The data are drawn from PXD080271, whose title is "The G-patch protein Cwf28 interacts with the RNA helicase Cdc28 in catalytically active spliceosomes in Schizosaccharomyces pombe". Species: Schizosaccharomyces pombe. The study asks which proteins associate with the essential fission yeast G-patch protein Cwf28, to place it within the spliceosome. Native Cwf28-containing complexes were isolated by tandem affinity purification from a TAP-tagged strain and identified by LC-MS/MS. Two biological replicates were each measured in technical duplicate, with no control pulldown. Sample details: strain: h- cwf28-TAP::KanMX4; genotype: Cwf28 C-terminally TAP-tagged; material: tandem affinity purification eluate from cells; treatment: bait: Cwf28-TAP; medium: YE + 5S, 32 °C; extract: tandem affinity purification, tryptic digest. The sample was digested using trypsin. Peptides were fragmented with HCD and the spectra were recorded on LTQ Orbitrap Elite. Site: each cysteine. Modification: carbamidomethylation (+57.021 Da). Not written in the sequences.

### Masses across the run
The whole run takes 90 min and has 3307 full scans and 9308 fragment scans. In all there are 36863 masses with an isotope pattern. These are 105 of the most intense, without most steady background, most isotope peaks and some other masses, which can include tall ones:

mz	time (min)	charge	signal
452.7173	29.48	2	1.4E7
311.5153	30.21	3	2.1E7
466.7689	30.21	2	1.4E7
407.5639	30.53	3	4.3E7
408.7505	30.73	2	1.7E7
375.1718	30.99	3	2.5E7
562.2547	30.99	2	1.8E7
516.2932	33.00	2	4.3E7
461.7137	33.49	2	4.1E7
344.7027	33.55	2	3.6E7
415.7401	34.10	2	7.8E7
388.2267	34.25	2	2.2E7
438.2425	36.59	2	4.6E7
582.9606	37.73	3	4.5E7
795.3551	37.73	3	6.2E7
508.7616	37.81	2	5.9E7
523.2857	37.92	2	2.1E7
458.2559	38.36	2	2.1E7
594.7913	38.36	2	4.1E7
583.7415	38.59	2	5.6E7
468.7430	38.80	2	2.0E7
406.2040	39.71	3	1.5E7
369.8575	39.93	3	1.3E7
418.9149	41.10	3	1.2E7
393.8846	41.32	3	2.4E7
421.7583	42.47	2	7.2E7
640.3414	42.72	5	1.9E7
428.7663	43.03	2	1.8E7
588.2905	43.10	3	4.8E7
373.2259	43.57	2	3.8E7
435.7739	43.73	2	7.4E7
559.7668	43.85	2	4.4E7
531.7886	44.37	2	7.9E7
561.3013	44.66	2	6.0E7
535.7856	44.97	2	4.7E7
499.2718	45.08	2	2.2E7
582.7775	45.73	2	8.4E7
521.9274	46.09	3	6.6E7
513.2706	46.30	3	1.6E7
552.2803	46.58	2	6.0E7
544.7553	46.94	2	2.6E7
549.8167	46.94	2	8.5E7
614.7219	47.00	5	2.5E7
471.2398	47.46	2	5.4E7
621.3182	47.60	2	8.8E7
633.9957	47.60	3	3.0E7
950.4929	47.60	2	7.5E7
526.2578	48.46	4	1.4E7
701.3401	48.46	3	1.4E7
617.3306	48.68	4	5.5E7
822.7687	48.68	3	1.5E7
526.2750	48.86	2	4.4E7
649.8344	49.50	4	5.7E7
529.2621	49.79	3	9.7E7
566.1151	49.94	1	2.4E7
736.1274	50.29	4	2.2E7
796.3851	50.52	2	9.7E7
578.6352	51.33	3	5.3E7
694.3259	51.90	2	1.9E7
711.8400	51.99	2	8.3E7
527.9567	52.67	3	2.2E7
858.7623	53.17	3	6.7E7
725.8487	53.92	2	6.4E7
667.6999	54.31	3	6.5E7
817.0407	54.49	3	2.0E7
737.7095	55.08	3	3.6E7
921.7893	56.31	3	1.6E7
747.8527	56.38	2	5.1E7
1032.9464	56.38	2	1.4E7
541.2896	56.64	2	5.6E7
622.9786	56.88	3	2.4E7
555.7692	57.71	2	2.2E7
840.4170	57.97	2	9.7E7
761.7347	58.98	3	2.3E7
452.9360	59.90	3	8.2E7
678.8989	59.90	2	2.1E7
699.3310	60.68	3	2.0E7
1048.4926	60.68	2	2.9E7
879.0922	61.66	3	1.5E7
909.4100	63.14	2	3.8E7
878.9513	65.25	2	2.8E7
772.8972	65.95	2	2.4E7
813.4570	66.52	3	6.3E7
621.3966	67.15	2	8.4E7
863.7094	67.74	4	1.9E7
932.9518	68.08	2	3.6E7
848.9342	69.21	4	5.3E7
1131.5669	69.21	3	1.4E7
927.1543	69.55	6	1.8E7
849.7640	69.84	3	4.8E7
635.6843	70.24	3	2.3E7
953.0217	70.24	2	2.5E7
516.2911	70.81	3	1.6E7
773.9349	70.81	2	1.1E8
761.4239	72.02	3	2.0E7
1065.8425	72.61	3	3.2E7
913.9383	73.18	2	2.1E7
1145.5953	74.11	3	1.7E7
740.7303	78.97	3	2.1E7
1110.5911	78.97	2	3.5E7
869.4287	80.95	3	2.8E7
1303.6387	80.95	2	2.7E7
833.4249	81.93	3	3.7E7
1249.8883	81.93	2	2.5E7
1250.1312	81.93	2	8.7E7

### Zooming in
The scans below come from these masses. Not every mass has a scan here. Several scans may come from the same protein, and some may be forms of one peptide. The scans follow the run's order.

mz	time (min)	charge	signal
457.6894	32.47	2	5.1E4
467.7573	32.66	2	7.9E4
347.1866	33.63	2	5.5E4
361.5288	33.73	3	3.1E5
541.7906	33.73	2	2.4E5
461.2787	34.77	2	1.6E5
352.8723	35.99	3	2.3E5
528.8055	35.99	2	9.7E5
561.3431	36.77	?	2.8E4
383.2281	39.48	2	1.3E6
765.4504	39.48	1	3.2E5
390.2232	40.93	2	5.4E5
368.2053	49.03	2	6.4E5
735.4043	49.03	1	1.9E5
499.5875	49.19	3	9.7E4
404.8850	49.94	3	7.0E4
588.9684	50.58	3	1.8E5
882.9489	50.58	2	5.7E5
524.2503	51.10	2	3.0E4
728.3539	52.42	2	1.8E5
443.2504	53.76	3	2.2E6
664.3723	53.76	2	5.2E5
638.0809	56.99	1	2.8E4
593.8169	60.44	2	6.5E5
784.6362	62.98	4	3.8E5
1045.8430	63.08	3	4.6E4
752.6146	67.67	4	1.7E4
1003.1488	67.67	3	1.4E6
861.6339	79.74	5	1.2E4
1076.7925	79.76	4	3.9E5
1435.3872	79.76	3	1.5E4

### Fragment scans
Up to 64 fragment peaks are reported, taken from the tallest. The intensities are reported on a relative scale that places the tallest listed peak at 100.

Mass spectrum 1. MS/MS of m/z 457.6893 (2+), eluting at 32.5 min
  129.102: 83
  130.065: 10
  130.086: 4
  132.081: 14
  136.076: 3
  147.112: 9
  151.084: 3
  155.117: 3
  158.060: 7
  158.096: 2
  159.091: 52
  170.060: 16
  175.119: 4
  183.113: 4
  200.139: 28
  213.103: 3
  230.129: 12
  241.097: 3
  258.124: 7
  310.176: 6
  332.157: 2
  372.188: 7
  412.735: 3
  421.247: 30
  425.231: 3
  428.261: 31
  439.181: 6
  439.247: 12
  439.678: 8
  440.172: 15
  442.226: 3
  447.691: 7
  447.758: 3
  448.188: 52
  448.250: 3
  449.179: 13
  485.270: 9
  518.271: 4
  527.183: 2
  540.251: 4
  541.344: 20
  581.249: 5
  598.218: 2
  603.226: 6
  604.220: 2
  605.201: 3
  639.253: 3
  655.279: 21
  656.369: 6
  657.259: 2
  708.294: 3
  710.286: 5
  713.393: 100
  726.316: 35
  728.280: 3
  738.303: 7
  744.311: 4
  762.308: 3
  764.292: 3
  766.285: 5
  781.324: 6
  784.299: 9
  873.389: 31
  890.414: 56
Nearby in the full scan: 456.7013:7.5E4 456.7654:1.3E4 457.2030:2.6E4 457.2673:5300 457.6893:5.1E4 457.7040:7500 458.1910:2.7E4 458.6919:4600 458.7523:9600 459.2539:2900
Best candidate: WADAHYK plus an aluminium ion in place of three protons (+23.958 Da), site not determined [favoured, 75%]
Peak annotations: y_1+ at 147.112, y_2+ at 310.176, y_4+ at 518.271, y_5+ at 657.259, b_2+ at 258.124, b_5+ at 605.201, y_1-H2O+ at 129.102, y_1-NH3+ at 130.086, y_5-H2O+ at 639.253, y_6-H2O+ at 710.286, a_2+ at 230.129, prec-NH3++ at 449.179, immonium Y at 136.076, immonium W at 159.091

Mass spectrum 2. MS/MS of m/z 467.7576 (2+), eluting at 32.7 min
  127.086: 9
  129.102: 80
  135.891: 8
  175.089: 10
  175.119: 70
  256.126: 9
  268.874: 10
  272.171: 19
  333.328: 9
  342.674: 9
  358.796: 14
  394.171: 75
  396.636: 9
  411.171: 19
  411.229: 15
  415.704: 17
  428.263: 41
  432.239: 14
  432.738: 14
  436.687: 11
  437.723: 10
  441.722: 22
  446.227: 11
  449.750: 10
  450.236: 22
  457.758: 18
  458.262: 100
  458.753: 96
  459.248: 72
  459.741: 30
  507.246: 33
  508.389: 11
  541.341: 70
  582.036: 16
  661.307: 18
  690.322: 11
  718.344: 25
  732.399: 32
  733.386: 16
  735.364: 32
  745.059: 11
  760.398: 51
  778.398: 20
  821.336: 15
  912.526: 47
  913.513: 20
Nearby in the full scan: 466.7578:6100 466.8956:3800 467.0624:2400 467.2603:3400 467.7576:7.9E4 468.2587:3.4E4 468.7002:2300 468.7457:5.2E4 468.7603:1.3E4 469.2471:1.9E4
Best candidate: AKGDIPGVR with a sodium ion in place of a proton (+21.982 Da); the site is not settled [probable, 90%]
Peak annotations: y_1+ at 175.119, y_4+ at 428.263, y_5+ at 541.341, y_7+ at 735.364, y_8++ at 432.239, b_4+ at 394.171, b_5+ at 507.246, b_8+ at 760.398, y_4-NH3+ at 411.229, y_7-NH3+ at 718.344, a_8+ at 732.399, prec-H2O++ at 458.753, prec-NH3++ at 459.248, y_8++ isotope at 432.738

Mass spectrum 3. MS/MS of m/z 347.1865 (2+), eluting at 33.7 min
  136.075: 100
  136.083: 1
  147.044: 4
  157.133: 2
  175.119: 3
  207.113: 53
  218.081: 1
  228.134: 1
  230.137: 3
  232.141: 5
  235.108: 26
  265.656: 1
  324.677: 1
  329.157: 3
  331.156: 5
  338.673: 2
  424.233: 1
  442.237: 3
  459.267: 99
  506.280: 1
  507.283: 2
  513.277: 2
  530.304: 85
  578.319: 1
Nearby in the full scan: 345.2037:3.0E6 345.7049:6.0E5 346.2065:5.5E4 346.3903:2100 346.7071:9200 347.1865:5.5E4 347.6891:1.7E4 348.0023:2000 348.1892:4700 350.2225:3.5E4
Best candidate: none found

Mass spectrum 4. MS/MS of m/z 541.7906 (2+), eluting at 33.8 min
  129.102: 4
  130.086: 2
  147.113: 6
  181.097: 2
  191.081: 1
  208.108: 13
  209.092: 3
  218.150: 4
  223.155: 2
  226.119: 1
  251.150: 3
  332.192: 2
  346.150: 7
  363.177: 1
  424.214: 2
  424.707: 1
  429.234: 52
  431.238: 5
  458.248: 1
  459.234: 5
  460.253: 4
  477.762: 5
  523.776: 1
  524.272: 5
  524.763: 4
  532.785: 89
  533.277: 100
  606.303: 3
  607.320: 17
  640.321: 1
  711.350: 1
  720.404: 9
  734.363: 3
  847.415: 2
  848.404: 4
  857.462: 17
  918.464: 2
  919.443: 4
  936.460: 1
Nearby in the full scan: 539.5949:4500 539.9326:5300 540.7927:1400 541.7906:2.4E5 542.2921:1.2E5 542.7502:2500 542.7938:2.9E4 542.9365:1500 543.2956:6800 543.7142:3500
Best candidate: QPHIFQNAK [secure, 99%]
Peak annotations: y_1+ at 147.113, y_2+ at 218.150, y_3+ at 332.192, y_4+ at 460.253, y_5+ at 607.320, y_6+ at 720.404, y_7+ at 857.462, y_7++ at 429.234, y_8++ at 477.762, b_2+ at 226.119, b_3+ at 363.177, b_8+ at 936.460, y_1-H2O+ at 129.102, y_1-NH3+ at 130.086, b_2-H2O+ at 208.108, b_2-NH3+ at 209.092, b_3-NH3+ at 346.150, b_4-H2O+ at 458.248, b_4-NH3+ at 459.234, b_5-NH3+ at 606.303, b_6-NH3+ at 734.363, b_7-H2O+ at 847.415, b_7-NH3+ at 848.404, b_7-H2O++ at 424.214, b_7-NH3++ at 424.707, b_8-H2O+ at 918.464, b_8-NH3+ at 919.443, prec-H2O++ at 532.785, prec-NH3++ at 533.277, int. HI-CO at 223.155, int. HI at 251.150

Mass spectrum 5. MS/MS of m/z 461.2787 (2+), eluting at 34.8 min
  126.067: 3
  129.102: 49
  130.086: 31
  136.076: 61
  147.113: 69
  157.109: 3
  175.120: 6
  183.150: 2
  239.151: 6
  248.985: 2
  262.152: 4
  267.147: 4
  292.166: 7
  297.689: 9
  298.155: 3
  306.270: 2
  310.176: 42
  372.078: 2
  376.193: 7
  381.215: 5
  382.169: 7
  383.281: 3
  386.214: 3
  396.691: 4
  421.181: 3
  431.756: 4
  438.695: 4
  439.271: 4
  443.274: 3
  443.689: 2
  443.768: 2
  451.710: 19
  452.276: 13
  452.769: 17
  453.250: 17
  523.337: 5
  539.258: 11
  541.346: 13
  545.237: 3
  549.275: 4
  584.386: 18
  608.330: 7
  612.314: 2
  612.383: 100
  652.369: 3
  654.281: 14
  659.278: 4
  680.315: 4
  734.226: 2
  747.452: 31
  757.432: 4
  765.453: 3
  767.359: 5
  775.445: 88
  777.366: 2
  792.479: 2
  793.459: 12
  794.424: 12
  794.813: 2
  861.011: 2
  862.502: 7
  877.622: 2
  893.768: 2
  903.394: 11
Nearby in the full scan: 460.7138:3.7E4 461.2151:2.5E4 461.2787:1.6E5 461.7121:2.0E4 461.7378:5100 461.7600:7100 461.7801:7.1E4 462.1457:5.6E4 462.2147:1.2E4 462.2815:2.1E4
Best candidate: RLLGTAYK [secure, 99%]
Peak annotations: y_1+ at 147.113, y_2+ at 310.176, y_3+ at 381.215, y_6+ at 652.369, y_7+ at 765.453, b_3+ at 383.281, b_5+ at 541.346, b_6+ at 612.383, b_7+ at 775.445, y_1-H2O+ at 129.102, y_1-NH3+ at 130.086, y_2-H2O+ at 292.166, b_5-H2O+ at 523.337, b_6-H2O++ at 297.689, b_7-H2O+ at 757.432, a_6+ at 584.386, a_7+ at 747.452, prec-H2O++ at 452.276, prec-NH3++ at 452.769, immonium Y at 136.076

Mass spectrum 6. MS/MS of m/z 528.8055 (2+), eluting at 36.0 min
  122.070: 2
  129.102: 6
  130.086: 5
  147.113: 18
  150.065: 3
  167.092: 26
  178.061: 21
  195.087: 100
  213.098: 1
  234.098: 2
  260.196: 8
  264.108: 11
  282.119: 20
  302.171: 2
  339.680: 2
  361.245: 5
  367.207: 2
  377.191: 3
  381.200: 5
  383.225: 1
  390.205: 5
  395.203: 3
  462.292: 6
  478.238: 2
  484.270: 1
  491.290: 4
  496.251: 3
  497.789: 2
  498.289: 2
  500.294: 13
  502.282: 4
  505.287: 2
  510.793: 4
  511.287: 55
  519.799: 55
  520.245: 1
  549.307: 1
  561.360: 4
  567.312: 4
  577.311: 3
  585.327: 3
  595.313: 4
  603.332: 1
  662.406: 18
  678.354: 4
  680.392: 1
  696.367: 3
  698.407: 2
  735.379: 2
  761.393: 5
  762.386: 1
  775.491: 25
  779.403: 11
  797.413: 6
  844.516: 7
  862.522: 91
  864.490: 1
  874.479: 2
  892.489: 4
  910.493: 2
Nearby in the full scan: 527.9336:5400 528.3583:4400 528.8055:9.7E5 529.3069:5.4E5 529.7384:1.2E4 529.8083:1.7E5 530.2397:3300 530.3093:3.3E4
Best candidate: GHSLTVTTIK [secure, 99%]
Peak annotations: y_1+ at 147.113, y_2+ at 260.196, y_3+ at 361.245, y_4+ at 462.292, y_5+ at 561.360, y_6+ at 662.406, y_7+ at 775.491, y_8+ at 862.522, y_9++ at 500.294, b_2+ at 195.087, b_3+ at 282.119, b_4+ at 395.203, b_5+ at 496.251, b_6+ at 595.313, b_7+ at 696.367, b_8+ at 797.413, b_9+ at 910.493, y_1-H2O+ at 129.102, y_1-NH3+ at 130.086, y_8-H2O+ at 844.516, y_9-H2O++ at 491.290, b_3-H2O+ at 264.108, b_4-H2O+ at 377.191, b_5-H2O+ at 478.238, b_6-H2O+ at 577.311, b_7-H2O+ at 678.354, b_7-H2O++ at 339.680, b_8-H2O+ at 779.403, b_8-H2O++ at 390.205, b_9-H2O+ at 892.489, a_2+ at 167.092, a_4+ at 367.207, prec-H2O++ at 519.799, int. SLT at 302.171

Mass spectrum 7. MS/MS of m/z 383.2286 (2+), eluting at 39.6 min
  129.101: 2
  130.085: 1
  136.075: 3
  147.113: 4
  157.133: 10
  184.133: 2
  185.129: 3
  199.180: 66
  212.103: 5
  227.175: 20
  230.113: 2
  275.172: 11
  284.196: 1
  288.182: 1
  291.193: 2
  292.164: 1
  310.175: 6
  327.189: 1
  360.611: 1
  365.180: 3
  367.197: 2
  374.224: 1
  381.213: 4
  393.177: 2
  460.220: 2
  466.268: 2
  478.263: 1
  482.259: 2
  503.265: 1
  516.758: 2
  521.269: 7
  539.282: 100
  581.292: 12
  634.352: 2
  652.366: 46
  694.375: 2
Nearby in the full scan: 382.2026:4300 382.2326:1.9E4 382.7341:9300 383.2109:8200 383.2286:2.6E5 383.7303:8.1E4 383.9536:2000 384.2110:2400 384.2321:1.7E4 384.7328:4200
Compared with scan 5, this peptide measures about 156.10 Da lighter. Recurring here: scan 5's y_1+, y_2+, y_3+ and y_6+. Moved by the same mass: that scan's b_3+ to 227.175 (b_2+ here).
Best candidate: LLGTAYK [secure, 99%]
Peak annotations: y_1+ at 147.113, y_2+ at 310.175, y_3+ at 381.213, y_4+ at 482.259, y_5+ at 539.282, y_6+ at 652.366, b_2+ at 227.175, b_3+ at 284.196, y_1-H2O+ at 129.101, y_1-NH3+ at 130.085, y_2-H2O+ at 292.164, y_5-H2O+ at 521.269, y_6-H2O+ at 634.352, a_2+ at 199.180, prec-H2O++ at 374.224, int. GTA-H2O at 212.103, int. GTA at 230.113, int. GTAY at 393.177, immonium Y at 136.075

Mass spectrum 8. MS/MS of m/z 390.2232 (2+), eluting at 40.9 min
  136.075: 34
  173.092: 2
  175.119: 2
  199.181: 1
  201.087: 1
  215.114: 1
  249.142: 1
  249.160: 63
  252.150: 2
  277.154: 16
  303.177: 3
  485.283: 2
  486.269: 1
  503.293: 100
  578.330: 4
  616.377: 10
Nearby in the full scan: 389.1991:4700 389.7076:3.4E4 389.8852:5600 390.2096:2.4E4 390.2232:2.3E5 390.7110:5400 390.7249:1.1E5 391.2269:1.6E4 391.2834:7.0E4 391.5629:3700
Best candidate: YILSAGR [secure, 99%]
Peak annotations: y_1+ at 175.119, y_3+ at 303.177, y_5+ at 503.293, y_5++ at 252.150, y_6+ at 616.377, b_2+ at 277.154, y_2-NH3+ at 215.114, y_5-H2O+ at 485.283, y_5-NH3+ at 486.269, a_2+ at 249.160, immonium Y at 136.075

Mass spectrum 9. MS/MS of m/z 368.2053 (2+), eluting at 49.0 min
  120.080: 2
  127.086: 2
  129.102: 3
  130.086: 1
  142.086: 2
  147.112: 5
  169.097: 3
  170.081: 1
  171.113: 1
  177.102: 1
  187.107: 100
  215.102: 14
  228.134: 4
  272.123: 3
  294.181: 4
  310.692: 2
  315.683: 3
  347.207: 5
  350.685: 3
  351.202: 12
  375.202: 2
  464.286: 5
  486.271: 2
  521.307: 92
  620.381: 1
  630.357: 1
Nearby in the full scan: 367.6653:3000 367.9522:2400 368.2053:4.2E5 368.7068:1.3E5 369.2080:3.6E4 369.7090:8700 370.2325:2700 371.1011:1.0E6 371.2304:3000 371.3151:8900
Best candidate: DVGLGFK [secure, 99%]
Peak annotations: y_1+ at 147.112, y_2+ at 294.181, y_3+ at 351.202, y_4+ at 464.286, y_5+ at 521.307, y_6+ at 620.381, y_6++ at 310.692, b_2+ at 215.102, b_3+ at 272.123, y_1-H2O+ at 129.102, y_1-NH3+ at 130.086, a_2+ at 187.107, int. GL at 171.113, int. GLG at 228.134, int. GLGF at 375.202, immonium F at 120.080

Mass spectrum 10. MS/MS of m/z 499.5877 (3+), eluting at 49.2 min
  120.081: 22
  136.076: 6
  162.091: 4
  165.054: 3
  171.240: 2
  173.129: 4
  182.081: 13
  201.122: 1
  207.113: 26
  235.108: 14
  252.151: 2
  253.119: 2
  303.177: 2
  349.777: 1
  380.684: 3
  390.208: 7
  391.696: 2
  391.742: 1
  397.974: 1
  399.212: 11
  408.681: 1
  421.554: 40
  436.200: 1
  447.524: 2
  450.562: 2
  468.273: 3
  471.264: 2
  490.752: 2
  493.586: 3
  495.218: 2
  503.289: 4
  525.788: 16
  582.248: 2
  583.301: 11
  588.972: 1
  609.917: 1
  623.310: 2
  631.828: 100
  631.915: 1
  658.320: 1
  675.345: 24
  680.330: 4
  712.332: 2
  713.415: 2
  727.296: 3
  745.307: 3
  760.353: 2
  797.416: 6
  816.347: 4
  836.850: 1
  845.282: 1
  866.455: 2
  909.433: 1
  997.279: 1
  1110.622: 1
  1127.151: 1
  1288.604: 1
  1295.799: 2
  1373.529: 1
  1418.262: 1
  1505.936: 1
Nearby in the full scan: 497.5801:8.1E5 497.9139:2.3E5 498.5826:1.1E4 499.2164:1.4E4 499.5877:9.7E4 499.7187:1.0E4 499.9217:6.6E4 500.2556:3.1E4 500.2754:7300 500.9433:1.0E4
Compared with scan 8, this peptide measures about 717.31 Da heavier. Shared peaks include that scan's y_3+, y_5+ and y_5++.
Best candidate: FSPDDRYILSAGR [secure, 99%]
Peak annotations: y_3+ at 303.177, y_4+ at 390.208, y_5+ at 503.289, y_5++ at 252.151, y_8++ at 468.273, y_9++ at 525.788, y_10++ at 583.301, y_11++ at 631.828, y_11+++ at 421.554, y_12++ at 675.345, y_12+++ at 450.562, b_2+ at 235.108, y_11-NH3++ at 623.310, a_2+ at 207.113, prec-H2O+++ at 493.586, int. LS-CO at 173.129, int. LS at 201.122, immonium F at 120.081, immonium Y at 136.076

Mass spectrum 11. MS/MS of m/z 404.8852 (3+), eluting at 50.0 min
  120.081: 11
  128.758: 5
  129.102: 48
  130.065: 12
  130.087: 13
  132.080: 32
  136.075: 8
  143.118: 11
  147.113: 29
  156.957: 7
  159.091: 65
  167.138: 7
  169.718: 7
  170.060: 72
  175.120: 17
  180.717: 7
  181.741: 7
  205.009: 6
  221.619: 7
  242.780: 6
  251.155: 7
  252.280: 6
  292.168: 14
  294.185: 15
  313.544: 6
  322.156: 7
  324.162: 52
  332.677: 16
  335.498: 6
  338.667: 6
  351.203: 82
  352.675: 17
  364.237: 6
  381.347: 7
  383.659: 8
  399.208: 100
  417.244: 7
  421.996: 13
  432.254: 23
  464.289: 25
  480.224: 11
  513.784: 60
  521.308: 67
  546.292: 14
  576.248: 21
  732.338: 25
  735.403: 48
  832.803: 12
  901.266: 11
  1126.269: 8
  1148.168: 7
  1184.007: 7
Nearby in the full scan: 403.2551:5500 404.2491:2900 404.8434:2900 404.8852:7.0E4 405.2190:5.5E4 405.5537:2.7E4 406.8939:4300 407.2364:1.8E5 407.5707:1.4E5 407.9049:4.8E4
Compared with scan 9, this peptide measures about 477.24 Da heavier. The peaks in common include that scan's y_1+, y_3+, y_4+ and y_5+.
Best candidate: WYKDVGLGFK [secure, 99%]
Peak annotations: y_1+ at 147.113, y_3+ at 351.203, y_4+ at 464.289, y_5+ at 521.308, y_7+ at 735.403, y_8++ at 432.254, y_9++ at 513.784, y_1-H2O+ at 129.102, y_1-NH3+ at 130.087, b_4-NH3+ at 576.248, b_6-NH3+ at 732.338, a_2+ at 322.156, prec-NH3+++ at 399.208, int. YK at 292.168, immonium F at 120.081, immonium Y at 136.075, immonium W at 159.091

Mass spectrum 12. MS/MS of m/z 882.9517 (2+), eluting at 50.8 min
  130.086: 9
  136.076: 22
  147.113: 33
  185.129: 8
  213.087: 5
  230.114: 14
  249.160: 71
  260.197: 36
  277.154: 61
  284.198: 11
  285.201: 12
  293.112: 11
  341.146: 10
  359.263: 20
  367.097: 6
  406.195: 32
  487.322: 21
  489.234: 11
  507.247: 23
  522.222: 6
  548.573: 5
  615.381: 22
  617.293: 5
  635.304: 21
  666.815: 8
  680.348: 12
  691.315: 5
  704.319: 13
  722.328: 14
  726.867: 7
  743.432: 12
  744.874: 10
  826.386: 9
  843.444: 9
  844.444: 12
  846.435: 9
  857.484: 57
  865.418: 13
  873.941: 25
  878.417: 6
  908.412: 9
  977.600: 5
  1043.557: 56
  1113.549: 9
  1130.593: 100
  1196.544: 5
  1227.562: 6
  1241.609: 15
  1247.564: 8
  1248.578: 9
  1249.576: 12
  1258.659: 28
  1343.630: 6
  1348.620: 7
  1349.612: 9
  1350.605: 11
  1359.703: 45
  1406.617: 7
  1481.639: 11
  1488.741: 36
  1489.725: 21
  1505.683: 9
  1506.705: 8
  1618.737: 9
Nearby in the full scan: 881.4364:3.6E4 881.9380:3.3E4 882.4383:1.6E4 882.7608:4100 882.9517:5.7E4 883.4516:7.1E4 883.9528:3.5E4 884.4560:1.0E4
Best candidate: LYETQSWNQQQVLK [secure, 99%]
Peak annotations: y_1+ at 147.113, y_2+ at 260.197, y_3+ at 359.263, y_4+ at 487.322, y_5+ at 615.381, y_6+ at 743.432, y_7+ at 857.484, y_8+ at 1043.557, y_9+ at 1130.593, y_10+ at 1258.659, y_11+ at 1359.703, y_11++ at 680.348, y_12+ at 1488.741, y_12++ at 744.874, b_2+ at 277.154, b_3+ at 406.195, b_4+ at 507.247, b_5+ at 635.304, b_6+ at 722.328, b_7+ at 908.412, b_11+ at 1406.617, b_12+ at 1505.683, y_1-NH3+ at 130.086, y_10-NH3+ at 1241.609, b_4-H2O+ at 489.234, b_5-H2O+ at 617.293, b_6-H2O+ at 704.319, a_2+ at 249.160, prec-H2O++ at 873.941, int. TQ at 230.114, int. YE at 293.112, int. YETQ at 522.222, immonium Y at 136.076

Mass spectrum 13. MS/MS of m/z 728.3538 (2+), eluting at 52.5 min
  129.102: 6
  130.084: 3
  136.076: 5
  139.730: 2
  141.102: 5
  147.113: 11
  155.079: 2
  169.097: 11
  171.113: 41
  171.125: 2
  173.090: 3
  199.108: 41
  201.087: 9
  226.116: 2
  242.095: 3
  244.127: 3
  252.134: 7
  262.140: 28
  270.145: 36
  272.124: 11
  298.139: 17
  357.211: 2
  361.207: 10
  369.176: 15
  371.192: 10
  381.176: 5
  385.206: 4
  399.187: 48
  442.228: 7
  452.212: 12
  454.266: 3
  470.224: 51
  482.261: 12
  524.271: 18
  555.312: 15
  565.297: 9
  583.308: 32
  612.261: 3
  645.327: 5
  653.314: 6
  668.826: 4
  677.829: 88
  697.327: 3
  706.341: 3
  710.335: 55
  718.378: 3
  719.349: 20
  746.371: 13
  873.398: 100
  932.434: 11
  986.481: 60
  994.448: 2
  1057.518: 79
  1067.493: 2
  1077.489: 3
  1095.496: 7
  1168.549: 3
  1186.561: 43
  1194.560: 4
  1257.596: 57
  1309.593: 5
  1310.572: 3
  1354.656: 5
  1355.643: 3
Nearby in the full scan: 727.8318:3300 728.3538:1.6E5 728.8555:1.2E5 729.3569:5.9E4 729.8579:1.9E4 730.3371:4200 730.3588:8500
Best candidate: TPAEAIYGEYVDK [secure, 99%]
Peak annotations: y_1+ at 147.113, y_2+ at 262.140, y_3+ at 361.207, y_4+ at 524.271, y_5+ at 653.314, y_6+ at 710.335, y_7+ at 873.398, y_8+ at 986.481, y_9+ at 1057.518, y_10+ at 1186.561, y_11+ at 1257.596, y_12+ at 1354.656, y_12++ at 677.829, b_2+ at 199.108, b_3+ at 270.145, b_4+ at 399.187, b_5+ at 470.224, b_6+ at 583.308, b_7+ at 746.371, b_9+ at 932.434, b_10+ at 1095.496, b_11+ at 1194.560, b_12+ at 1309.593, y_1-H2O+ at 129.102, y_1-NH3+ at 130.084, y_2-H2O+ at 244.127, y_10-H2O+ at 1168.549, y_12-H2O++ at 668.826, b_3-H2O+ at 252.134, b_4-H2O+ at 381.176, b_5-H2O+ at 452.212, b_6-H2O+ at 565.297, b_10-H2O+ at 1077.489, a_2+ at 171.113, a_4+ at 371.192, a_5+ at 442.228, a_6+ at 555.312, a_7+ at 718.378, prec-H2O++ at 719.349, int. PA-CO at 141.102, int. PA at 169.097, int. AE-CO at 173.090, int. AE at 201.087, int. AEA at 272.124, int. PAE at 298.139, int. PAEA at 369.176, int. AEAI at 385.206, int. PAEAI at 482.261, int. PAEAIY at 645.327, immonium Y at 136.076

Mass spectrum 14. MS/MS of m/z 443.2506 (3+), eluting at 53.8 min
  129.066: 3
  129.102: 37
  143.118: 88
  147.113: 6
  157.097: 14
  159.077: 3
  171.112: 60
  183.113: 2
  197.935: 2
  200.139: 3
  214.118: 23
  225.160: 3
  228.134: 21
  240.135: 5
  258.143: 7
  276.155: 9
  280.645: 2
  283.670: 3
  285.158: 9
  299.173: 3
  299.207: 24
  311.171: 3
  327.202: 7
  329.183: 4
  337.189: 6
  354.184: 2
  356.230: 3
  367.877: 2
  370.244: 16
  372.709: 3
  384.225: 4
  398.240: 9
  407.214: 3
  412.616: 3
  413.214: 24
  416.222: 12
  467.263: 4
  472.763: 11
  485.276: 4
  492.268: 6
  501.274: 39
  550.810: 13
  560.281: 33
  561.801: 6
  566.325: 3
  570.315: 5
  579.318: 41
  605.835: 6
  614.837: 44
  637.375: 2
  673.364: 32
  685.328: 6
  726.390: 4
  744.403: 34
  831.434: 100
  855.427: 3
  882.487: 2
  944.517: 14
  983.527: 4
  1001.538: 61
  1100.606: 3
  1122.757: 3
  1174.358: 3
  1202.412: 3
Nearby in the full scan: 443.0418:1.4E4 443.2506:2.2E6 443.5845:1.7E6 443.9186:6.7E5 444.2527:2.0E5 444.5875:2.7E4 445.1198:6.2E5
Best candidate: VAGVGLSALFHEK [secure, 99%]
Peak annotations: y_1+ at 147.113, y_2+ at 276.155, y_3+ at 413.214, y_4+ at 560.281, y_4++ at 280.645, y_5+ at 673.364, y_5++ at 337.189, y_6+ at 744.403, y_6++ at 372.709, y_7+ at 831.434, y_7++ at 416.222, y_8+ at 944.517, y_8++ at 472.763, y_9+ at 1001.538, y_9++ at 501.274, y_10+ at 1100.606, y_10++ at 550.810, y_11++ at 579.318, y_12++ at 614.837, b_2+ at 171.112, b_3+ at 228.134, b_4+ at 327.202, b_5+ at 384.225, y_1-H2O+ at 129.102, y_2-H2O+ at 258.143, y_6-H2O+ at 726.390, y_7-H2O++ at 407.214, y_9-H2O+ at 983.527, y_9-H2O++ at 492.268, y_11-H2O++ at 570.315, y_12-H2O++ at 605.835, b_7-H2O+ at 566.325, a_2+ at 143.118, a_3+ at 200.139, a_4+ at 299.207, a_5+ at 356.230, int. AG at 129.066, int. GV at 157.097, int. SA at 159.077, int. GVG at 214.118, int. AGVG at 285.158, int. GLSA at 329.183

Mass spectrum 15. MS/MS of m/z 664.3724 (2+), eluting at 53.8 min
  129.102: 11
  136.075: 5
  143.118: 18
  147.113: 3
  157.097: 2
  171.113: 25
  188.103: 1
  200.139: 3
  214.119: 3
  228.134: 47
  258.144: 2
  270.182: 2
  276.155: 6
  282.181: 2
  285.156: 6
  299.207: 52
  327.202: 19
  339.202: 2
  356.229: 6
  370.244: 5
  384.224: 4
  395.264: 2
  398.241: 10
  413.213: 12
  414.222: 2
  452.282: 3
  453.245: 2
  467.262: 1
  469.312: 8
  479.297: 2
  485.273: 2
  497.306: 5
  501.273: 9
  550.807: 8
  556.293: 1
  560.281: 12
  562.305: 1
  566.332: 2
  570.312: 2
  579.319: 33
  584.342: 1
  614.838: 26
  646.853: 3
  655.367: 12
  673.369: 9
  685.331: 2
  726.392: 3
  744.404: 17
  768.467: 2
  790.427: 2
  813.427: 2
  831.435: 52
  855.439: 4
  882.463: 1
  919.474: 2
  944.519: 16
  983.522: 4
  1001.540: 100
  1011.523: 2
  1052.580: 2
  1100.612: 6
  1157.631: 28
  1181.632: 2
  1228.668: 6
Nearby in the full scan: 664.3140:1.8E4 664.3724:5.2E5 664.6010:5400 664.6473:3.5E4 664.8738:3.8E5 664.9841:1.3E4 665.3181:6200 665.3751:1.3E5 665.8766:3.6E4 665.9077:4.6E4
Same neutral mass as scan 14, in a different charge state and at about the same time. Recurring here: scan 14's y_7+, y_8+, y_9+, y_9++, y_10+, y_10++, y_11++ and y_12++.
Best candidate: VAGVGLSALFHEK [secure, 99%]
Peak annotations: y_1+ at 147.113, y_2+ at 276.155, y_3+ at 413.213, y_4+ at 560.281, y_5+ at 673.369, y_6+ at 744.404, y_7+ at 831.435, y_8+ at 944.519, y_9+ at 1001.540, y_9++ at 501.273, y_10+ at 1100.612, y_10++ at 550.807, y_11+ at 1157.631, y_11++ at 579.319, y_12+ at 1228.668, y_12++ at 614.838, b_2+ at 171.113, b_3+ at 228.134, b_4+ at 327.202, b_5+ at 384.224, b_6+ at 497.306, b_7+ at 584.342, b_9+ at 768.467, b_11+ at 1052.580, b_12+ at 1181.632, y_1-H2O+ at 129.102, y_2-H2O+ at 258.144, y_6-H2O+ at 726.392, y_7-H2O+ at 813.427, y_9-H2O+ at 983.522, y_11-H2O++ at 570.312, b_6-H2O+ at 479.297, b_7-H2O+ at 566.332, a_2+ at 143.118, a_3+ at 200.139, a_4+ at 299.207, a_5+ at 356.229, a_6+ at 469.312, int. GV at 157.097, int. GVG at 214.119, int. VGL at 270.182, int. AGVG at 285.156

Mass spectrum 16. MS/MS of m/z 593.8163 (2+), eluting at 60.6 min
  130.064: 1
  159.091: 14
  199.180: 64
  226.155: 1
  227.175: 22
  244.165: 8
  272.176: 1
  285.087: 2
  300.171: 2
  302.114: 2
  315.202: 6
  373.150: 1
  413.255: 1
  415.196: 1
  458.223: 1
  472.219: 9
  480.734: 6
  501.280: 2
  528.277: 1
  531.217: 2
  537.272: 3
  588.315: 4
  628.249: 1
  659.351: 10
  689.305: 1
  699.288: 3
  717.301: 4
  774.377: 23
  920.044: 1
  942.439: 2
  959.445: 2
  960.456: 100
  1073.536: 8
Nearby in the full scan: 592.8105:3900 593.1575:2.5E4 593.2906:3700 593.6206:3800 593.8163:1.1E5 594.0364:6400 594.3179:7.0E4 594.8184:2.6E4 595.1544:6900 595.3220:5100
Best candidate: IIWDASWAPK [secure, 99%]
Peak annotations: y_2+ at 244.165, y_3+ at 315.202, y_4+ at 501.280, y_5+ at 588.315, y_6+ at 659.351, y_7+ at 774.377, y_8+ at 960.456, y_8++ at 480.734, y_9+ at 1073.536, y_9++ at 537.272, b_2+ at 227.175, b_3+ at 413.255, b_4+ at 528.277, y_2-H2O+ at 226.155, y_8-H2O+ at 942.439, y_8-NH3++ at 472.219, a_2+ at 199.180, int. IW-CO at 272.176, int. IW at 300.171, int. WD at 302.114, int. WDA at 373.150, int. IWD at 415.196, immonium W at 159.091

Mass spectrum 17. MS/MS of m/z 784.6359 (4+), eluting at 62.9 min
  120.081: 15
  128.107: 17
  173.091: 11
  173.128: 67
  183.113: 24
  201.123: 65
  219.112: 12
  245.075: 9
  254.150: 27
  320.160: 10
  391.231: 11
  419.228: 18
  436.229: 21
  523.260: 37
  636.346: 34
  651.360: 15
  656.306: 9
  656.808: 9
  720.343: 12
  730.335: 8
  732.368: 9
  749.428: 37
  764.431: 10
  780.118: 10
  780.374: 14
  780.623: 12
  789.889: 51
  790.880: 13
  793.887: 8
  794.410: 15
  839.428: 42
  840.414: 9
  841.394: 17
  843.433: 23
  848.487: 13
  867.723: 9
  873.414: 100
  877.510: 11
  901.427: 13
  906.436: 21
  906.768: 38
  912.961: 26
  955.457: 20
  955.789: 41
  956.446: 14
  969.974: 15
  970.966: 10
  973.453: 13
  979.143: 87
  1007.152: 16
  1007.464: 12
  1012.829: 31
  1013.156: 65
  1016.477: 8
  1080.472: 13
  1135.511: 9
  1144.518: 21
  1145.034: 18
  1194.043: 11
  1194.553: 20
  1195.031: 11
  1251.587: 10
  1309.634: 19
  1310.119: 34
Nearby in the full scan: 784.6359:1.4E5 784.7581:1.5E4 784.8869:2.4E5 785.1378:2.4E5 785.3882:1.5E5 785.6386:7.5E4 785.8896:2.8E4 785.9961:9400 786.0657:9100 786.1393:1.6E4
Best candidate: VTAFVPHDGCLNFVDENDEVLLSGFGRK [secure, 98%]
Peak annotations: y_6+ at 651.360, y_7+ at 764.431, y_8+ at 877.510, y_13++ at 732.368, y_14++ at 789.889, y_15++ at 839.428, y_16++ at 912.961, y_17++ at 969.974, y_23++ at 1309.634, y_23+++ at 873.414, y_24+++ at 906.436, y_25+++ at 955.457, y_26+++ at 979.143, y_27+++ at 1012.829, b_2+ at 201.123, b_4+ at 419.228, b_12++ at 656.306, b_16++ at 901.427, b_19++ at 1080.472, b_2-H2O+ at 183.113, b_3-H2O+ at 254.150, a_2+ at 173.128, a_4+ at 391.231, prec-H2O++++ at 780.118, prec-NH3++++ at 780.374, int. TA at 173.091, int. AF at 219.112, int. DE at 245.075, int. TAF at 320.160, immonium F at 120.081, b_12++ isotope at 656.808, prec-NH3++++ isotope at 780.623, y_24+++ isotope at 906.768, y_25+++ isotope at 955.789, y_27+++ isotope at 1013.156

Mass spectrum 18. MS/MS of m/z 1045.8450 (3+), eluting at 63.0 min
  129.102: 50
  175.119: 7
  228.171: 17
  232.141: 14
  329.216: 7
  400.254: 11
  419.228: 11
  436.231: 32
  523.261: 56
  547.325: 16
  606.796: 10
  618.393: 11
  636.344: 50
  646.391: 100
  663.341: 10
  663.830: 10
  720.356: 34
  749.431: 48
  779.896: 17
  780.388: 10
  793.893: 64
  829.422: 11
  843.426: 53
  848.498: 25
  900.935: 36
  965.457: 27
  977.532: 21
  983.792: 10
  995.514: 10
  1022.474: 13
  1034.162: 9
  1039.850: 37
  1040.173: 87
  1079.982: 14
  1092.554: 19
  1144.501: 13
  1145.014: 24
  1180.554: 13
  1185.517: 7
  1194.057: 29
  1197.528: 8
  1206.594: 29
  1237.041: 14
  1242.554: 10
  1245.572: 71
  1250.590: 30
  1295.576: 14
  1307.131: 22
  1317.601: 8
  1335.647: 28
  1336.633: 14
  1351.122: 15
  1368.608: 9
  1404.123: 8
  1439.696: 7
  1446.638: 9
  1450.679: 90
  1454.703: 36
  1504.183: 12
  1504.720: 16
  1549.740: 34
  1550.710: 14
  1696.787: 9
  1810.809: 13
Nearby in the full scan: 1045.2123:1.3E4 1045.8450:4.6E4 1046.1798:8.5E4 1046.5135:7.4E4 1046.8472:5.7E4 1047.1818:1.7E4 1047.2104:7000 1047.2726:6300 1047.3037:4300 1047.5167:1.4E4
Best candidate: KVTAFVPHDGCLNFVDENDEVLLSGFGR [secure, 99%]
Peak annotations: y_1+ at 175.119, y_2+ at 232.141, y_4+ at 436.231, y_5+ at 523.261, y_6+ at 636.344, y_7+ at 749.431, y_8+ at 848.498, y_9+ at 977.532, y_10+ at 1092.554, y_11+ at 1206.594, y_12+ at 1335.647, y_13+ at 1450.679, y_14+ at 1549.740, y_15+ at 1696.787, y_22++ at 1245.572, y_26++ at 1454.703, b_2+ at 228.171, b_3+ at 329.216, b_4+ at 400.254, b_5+ at 547.325, b_6+ at 646.391, b_9+ at 995.514, b_11++ at 606.796, b_12++ at 663.341, b_13+ at 1439.696, b_13++ at 720.356, b_14++ at 793.893, b_15++ at 843.426, b_16++ at 900.935, b_17++ at 965.457, b_18++ at 1022.474, b_19++ at 1079.982, b_20++ at 1144.501, b_21++ at 1194.057, b_22++ at 1250.590, b_23++ at 1307.131, y_22-NH3++ at 1237.041, b_21-NH3++ at 1185.517, a_6+ at 618.393, prec-H2O+++ at 1039.850, prec-NH3+++ at 1040.173, int. VTAF at 419.228

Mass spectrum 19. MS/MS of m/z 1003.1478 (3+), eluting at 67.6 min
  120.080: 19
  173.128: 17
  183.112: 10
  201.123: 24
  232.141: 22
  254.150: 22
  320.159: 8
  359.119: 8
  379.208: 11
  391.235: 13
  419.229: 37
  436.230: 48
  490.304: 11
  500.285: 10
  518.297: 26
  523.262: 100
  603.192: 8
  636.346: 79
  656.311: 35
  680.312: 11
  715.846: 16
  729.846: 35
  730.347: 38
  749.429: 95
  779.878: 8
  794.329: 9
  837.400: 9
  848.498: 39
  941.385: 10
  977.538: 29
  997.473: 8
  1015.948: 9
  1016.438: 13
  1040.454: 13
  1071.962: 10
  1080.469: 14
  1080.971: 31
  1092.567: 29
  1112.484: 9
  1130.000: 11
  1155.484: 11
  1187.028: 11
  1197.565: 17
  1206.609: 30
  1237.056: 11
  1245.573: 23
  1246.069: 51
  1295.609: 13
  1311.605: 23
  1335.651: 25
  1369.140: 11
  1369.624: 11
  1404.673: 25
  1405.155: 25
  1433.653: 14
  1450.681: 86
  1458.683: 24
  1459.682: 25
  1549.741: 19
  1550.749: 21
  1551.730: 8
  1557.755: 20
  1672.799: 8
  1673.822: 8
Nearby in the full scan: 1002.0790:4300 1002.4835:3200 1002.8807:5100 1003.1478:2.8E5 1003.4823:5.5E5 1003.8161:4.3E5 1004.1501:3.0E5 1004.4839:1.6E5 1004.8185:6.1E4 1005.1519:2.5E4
Compared with scan 18, this peptide measures about 128.09 Da lighter. The peaks in common include scan 18's y_8+, y_9+, y_10+, y_11+, y_12+, y_13+, y_14+ and y_22++. Shifted by that mass, divided by the ion's charge: scan 18's b_3+ to 201.123 (b_2+ here), b_5+ to 419.229 (b_4+ here), b_6+ to 518.297 (b_5+ here), b_13+ to 1311.605 (b_12+ here), b_13++ to 656.311 (b_12++ here).
Best candidate: VTAFVPHDGCLNFVDENDEVLLSGFGR [secure, 99%]
Peak annotations: y_2+ at 232.141, y_3+ at 379.208, y_4+ at 436.230, y_5+ at 523.262, y_6+ at 636.346, y_7+ at 749.429, y_8+ at 848.498, y_9+ at 977.538, y_10+ at 1092.567, y_11+ at 1206.609, y_12+ at 1335.651, y_13+ at 1450.681, y_14+ at 1549.741, y_22++ at 1245.573, b_2+ at 201.123, b_4+ at 419.229, b_5+ at 518.297, b_11+ at 1197.565, b_12+ at 1311.605, b_12++ at 656.311, b_13+ at 1458.683, b_13++ at 729.846, b_14+ at 1557.755, b_18++ at 1015.948, b_19++ at 1080.469, b_20++ at 1130.000, y_13-NH3+ at 1433.653, y_22-NH3++ at 1237.056, b_2-H2O+ at 183.112, b_3-H2O+ at 254.150, b_5-H2O+ at 500.285, b_19-NH3++ at 1071.962, a_2+ at 173.128, a_4+ at 391.235, a_5+ at 490.304, prec-NH3+++ at 997.473, int. TAF at 320.159, int. DEN at 359.119, immonium F at 120.080, b_13++ isotope at 730.347, b_19++ isotope at 1080.971, y_22++ isotope at 1246.069, b_13+ isotope at 1459.682, y_14+ isotope at 1550.749

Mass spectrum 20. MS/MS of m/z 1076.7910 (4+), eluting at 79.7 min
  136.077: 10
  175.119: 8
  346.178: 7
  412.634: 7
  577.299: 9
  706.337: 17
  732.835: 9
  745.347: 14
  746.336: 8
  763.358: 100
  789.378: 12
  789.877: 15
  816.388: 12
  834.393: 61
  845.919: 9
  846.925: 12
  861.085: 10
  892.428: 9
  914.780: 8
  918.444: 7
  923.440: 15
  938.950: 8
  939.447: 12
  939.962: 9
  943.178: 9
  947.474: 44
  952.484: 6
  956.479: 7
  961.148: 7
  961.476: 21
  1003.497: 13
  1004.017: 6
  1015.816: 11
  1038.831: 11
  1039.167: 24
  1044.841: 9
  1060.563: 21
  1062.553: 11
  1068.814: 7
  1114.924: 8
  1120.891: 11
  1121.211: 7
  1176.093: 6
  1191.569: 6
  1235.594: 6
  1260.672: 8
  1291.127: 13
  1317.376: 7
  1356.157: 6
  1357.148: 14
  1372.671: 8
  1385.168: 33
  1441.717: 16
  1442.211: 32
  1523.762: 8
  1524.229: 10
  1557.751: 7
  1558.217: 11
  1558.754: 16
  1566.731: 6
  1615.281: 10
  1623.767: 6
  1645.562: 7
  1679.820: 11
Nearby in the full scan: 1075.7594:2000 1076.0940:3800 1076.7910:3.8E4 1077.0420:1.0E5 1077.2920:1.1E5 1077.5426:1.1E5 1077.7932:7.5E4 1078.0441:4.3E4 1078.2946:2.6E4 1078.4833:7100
Best candidate: LPDHMAPMESINQILWKPTFETMGLYSLLIAGEDTSVR [probable, 90%]
Peak annotations: y_1+ at 175.119, y_5+ at 577.299, y_6+ at 706.337, y_7+ at 763.358, y_8+ at 834.393, y_9+ at 947.474, y_10+ at 1060.563, y_12+ at 1260.672, b_13++ at 732.835, b_14++ at 789.378, b_15++ at 845.919, b_16++ at 938.950, b_23++ at 1356.157, b_24+++ at 923.440, b_25+++ at 961.148, y_7-H2O+ at 745.347, y_7-NH3+ at 746.336, y_8-H2O+ at 816.388, b_27-NH3++ at 1557.751, int. PTF at 346.178, immonium Y at 136.077, b_14++ isotope at 789.877, b_16++ isotope at 939.447, b_25+++ isotope at 961.476

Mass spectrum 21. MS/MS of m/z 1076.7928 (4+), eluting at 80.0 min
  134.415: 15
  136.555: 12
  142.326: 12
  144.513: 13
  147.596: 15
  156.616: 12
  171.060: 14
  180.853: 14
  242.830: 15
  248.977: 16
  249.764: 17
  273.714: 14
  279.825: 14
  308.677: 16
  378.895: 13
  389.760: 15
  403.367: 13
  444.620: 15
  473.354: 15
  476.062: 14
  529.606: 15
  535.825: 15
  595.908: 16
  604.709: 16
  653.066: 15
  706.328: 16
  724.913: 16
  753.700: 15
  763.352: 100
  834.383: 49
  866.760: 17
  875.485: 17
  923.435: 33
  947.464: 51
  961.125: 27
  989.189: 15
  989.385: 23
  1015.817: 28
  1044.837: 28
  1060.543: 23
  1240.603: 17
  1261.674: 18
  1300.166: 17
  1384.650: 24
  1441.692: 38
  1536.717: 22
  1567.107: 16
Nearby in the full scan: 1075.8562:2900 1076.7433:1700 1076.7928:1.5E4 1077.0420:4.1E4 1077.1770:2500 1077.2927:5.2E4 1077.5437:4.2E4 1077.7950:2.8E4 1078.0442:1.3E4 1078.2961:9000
The same precursor as scan 20 and at about the same time. The peaks in common include scan 20's b_24+++, y_6+, y_7+, y_8+, y_9+ and y_10+.
Best candidate: LPDHMAPMESINQILWKPTFETMGLYSLLIAGEDTSVR [uncertain, 60%]
Peak annotations: y_6+ at 706.328, y_7+ at 763.352, y_8+ at 834.383, y_9+ at 947.464, y_10+ at 1060.543, b_24++ at 1384.650, b_24+++ at 923.435, b_25+++ at 961.125

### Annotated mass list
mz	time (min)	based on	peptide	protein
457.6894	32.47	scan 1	WADAHYK with an aluminium ion in place of three protons (+23.958 Da); the site is not settled (uncertain)	rps23, if the peptide is right
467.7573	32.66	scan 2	AKGDIPGVR with a sodium ion in place of a proton (+21.982 Da); the site is not settled	rps23
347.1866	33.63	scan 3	no label	-
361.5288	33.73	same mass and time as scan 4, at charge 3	QPHIFQNAK	rps1101
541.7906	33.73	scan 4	QPHIFQNAK	rps1101
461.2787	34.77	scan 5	RLLGTAYK	rps23
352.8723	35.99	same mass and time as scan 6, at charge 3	GHSLTVTTIK	elp2
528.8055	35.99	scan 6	GHSLTVTTIK	elp2
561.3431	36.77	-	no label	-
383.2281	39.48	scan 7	LLGTAYK	rps23
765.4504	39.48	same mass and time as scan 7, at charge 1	LLGTAYK	rps23
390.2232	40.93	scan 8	YILSAGR	elp2
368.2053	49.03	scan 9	DVGLGFK	rps1101
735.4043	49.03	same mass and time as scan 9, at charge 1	DVGLGFK	rps1101
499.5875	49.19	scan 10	FSPDDRYILSAGR	elp2
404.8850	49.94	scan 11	WYKDVGLGFK	rps1101
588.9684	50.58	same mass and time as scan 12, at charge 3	LYETQSWNQQQVLK	elp2
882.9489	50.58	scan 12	LYETQSWNQQQVLK	elp2
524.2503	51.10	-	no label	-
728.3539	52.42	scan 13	TPAEAIYGEYVDK	rps1101
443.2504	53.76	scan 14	VAGVGLSALFHEK	rps23
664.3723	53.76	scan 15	VAGVGLSALFHEK	rps23
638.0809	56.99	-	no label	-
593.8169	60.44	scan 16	IIWDASWAPK	elp2
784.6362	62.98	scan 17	VTAFVPHDGCLNFVDENDEVLLSGFGRK	rps23
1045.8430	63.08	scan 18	KVTAFVPHDGCLNFVDENDEVLLSGFGR	rps23
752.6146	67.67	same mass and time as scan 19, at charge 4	VTAFVPHDGCLNFVDENDEVLLSGFGR	rps23
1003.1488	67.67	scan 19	VTAFVPHDGCLNFVDENDEVLLSGFGR	rps23
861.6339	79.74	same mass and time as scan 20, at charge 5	LPDHMAPMESINQILWKPTFETMGLYSLLIAGEDTSVR	elp2
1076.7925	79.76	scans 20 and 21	LPDHMAPMESINQILWKPTFETMGLYSLLIAGEDTSVR	elp2
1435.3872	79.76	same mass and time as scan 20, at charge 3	LPDHMAPMESINQILWKPTFETMGLYSLLIAGEDTSVR	elp2

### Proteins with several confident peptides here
- Scans 2, 5, 7, 14, 15, 17, 18 and 19: 7 peptides of Small ribosomal subunit protein uS12A (rps23, P0CT75). These scans cover residues 30-37, 80-108, 111-119 and 125-137 of its 143 residues. Scan 1 may belong here too.
- Scans 4, 9, 11 and 13: 4 peptides of Small ribosomal subunit protein uS17A (rps1101, P0CT73). These scans cover residues 16-24 and 31-53 of its 152 residues.
- Scans 6, 8, 10, 12, 16 and 20: 6 peptides of Elongator complex protein 2 (elp2, O94533). These scans cover residues 562-598, 626-635 and 716-753 of its 760 residues. Scan 21 may belong here too.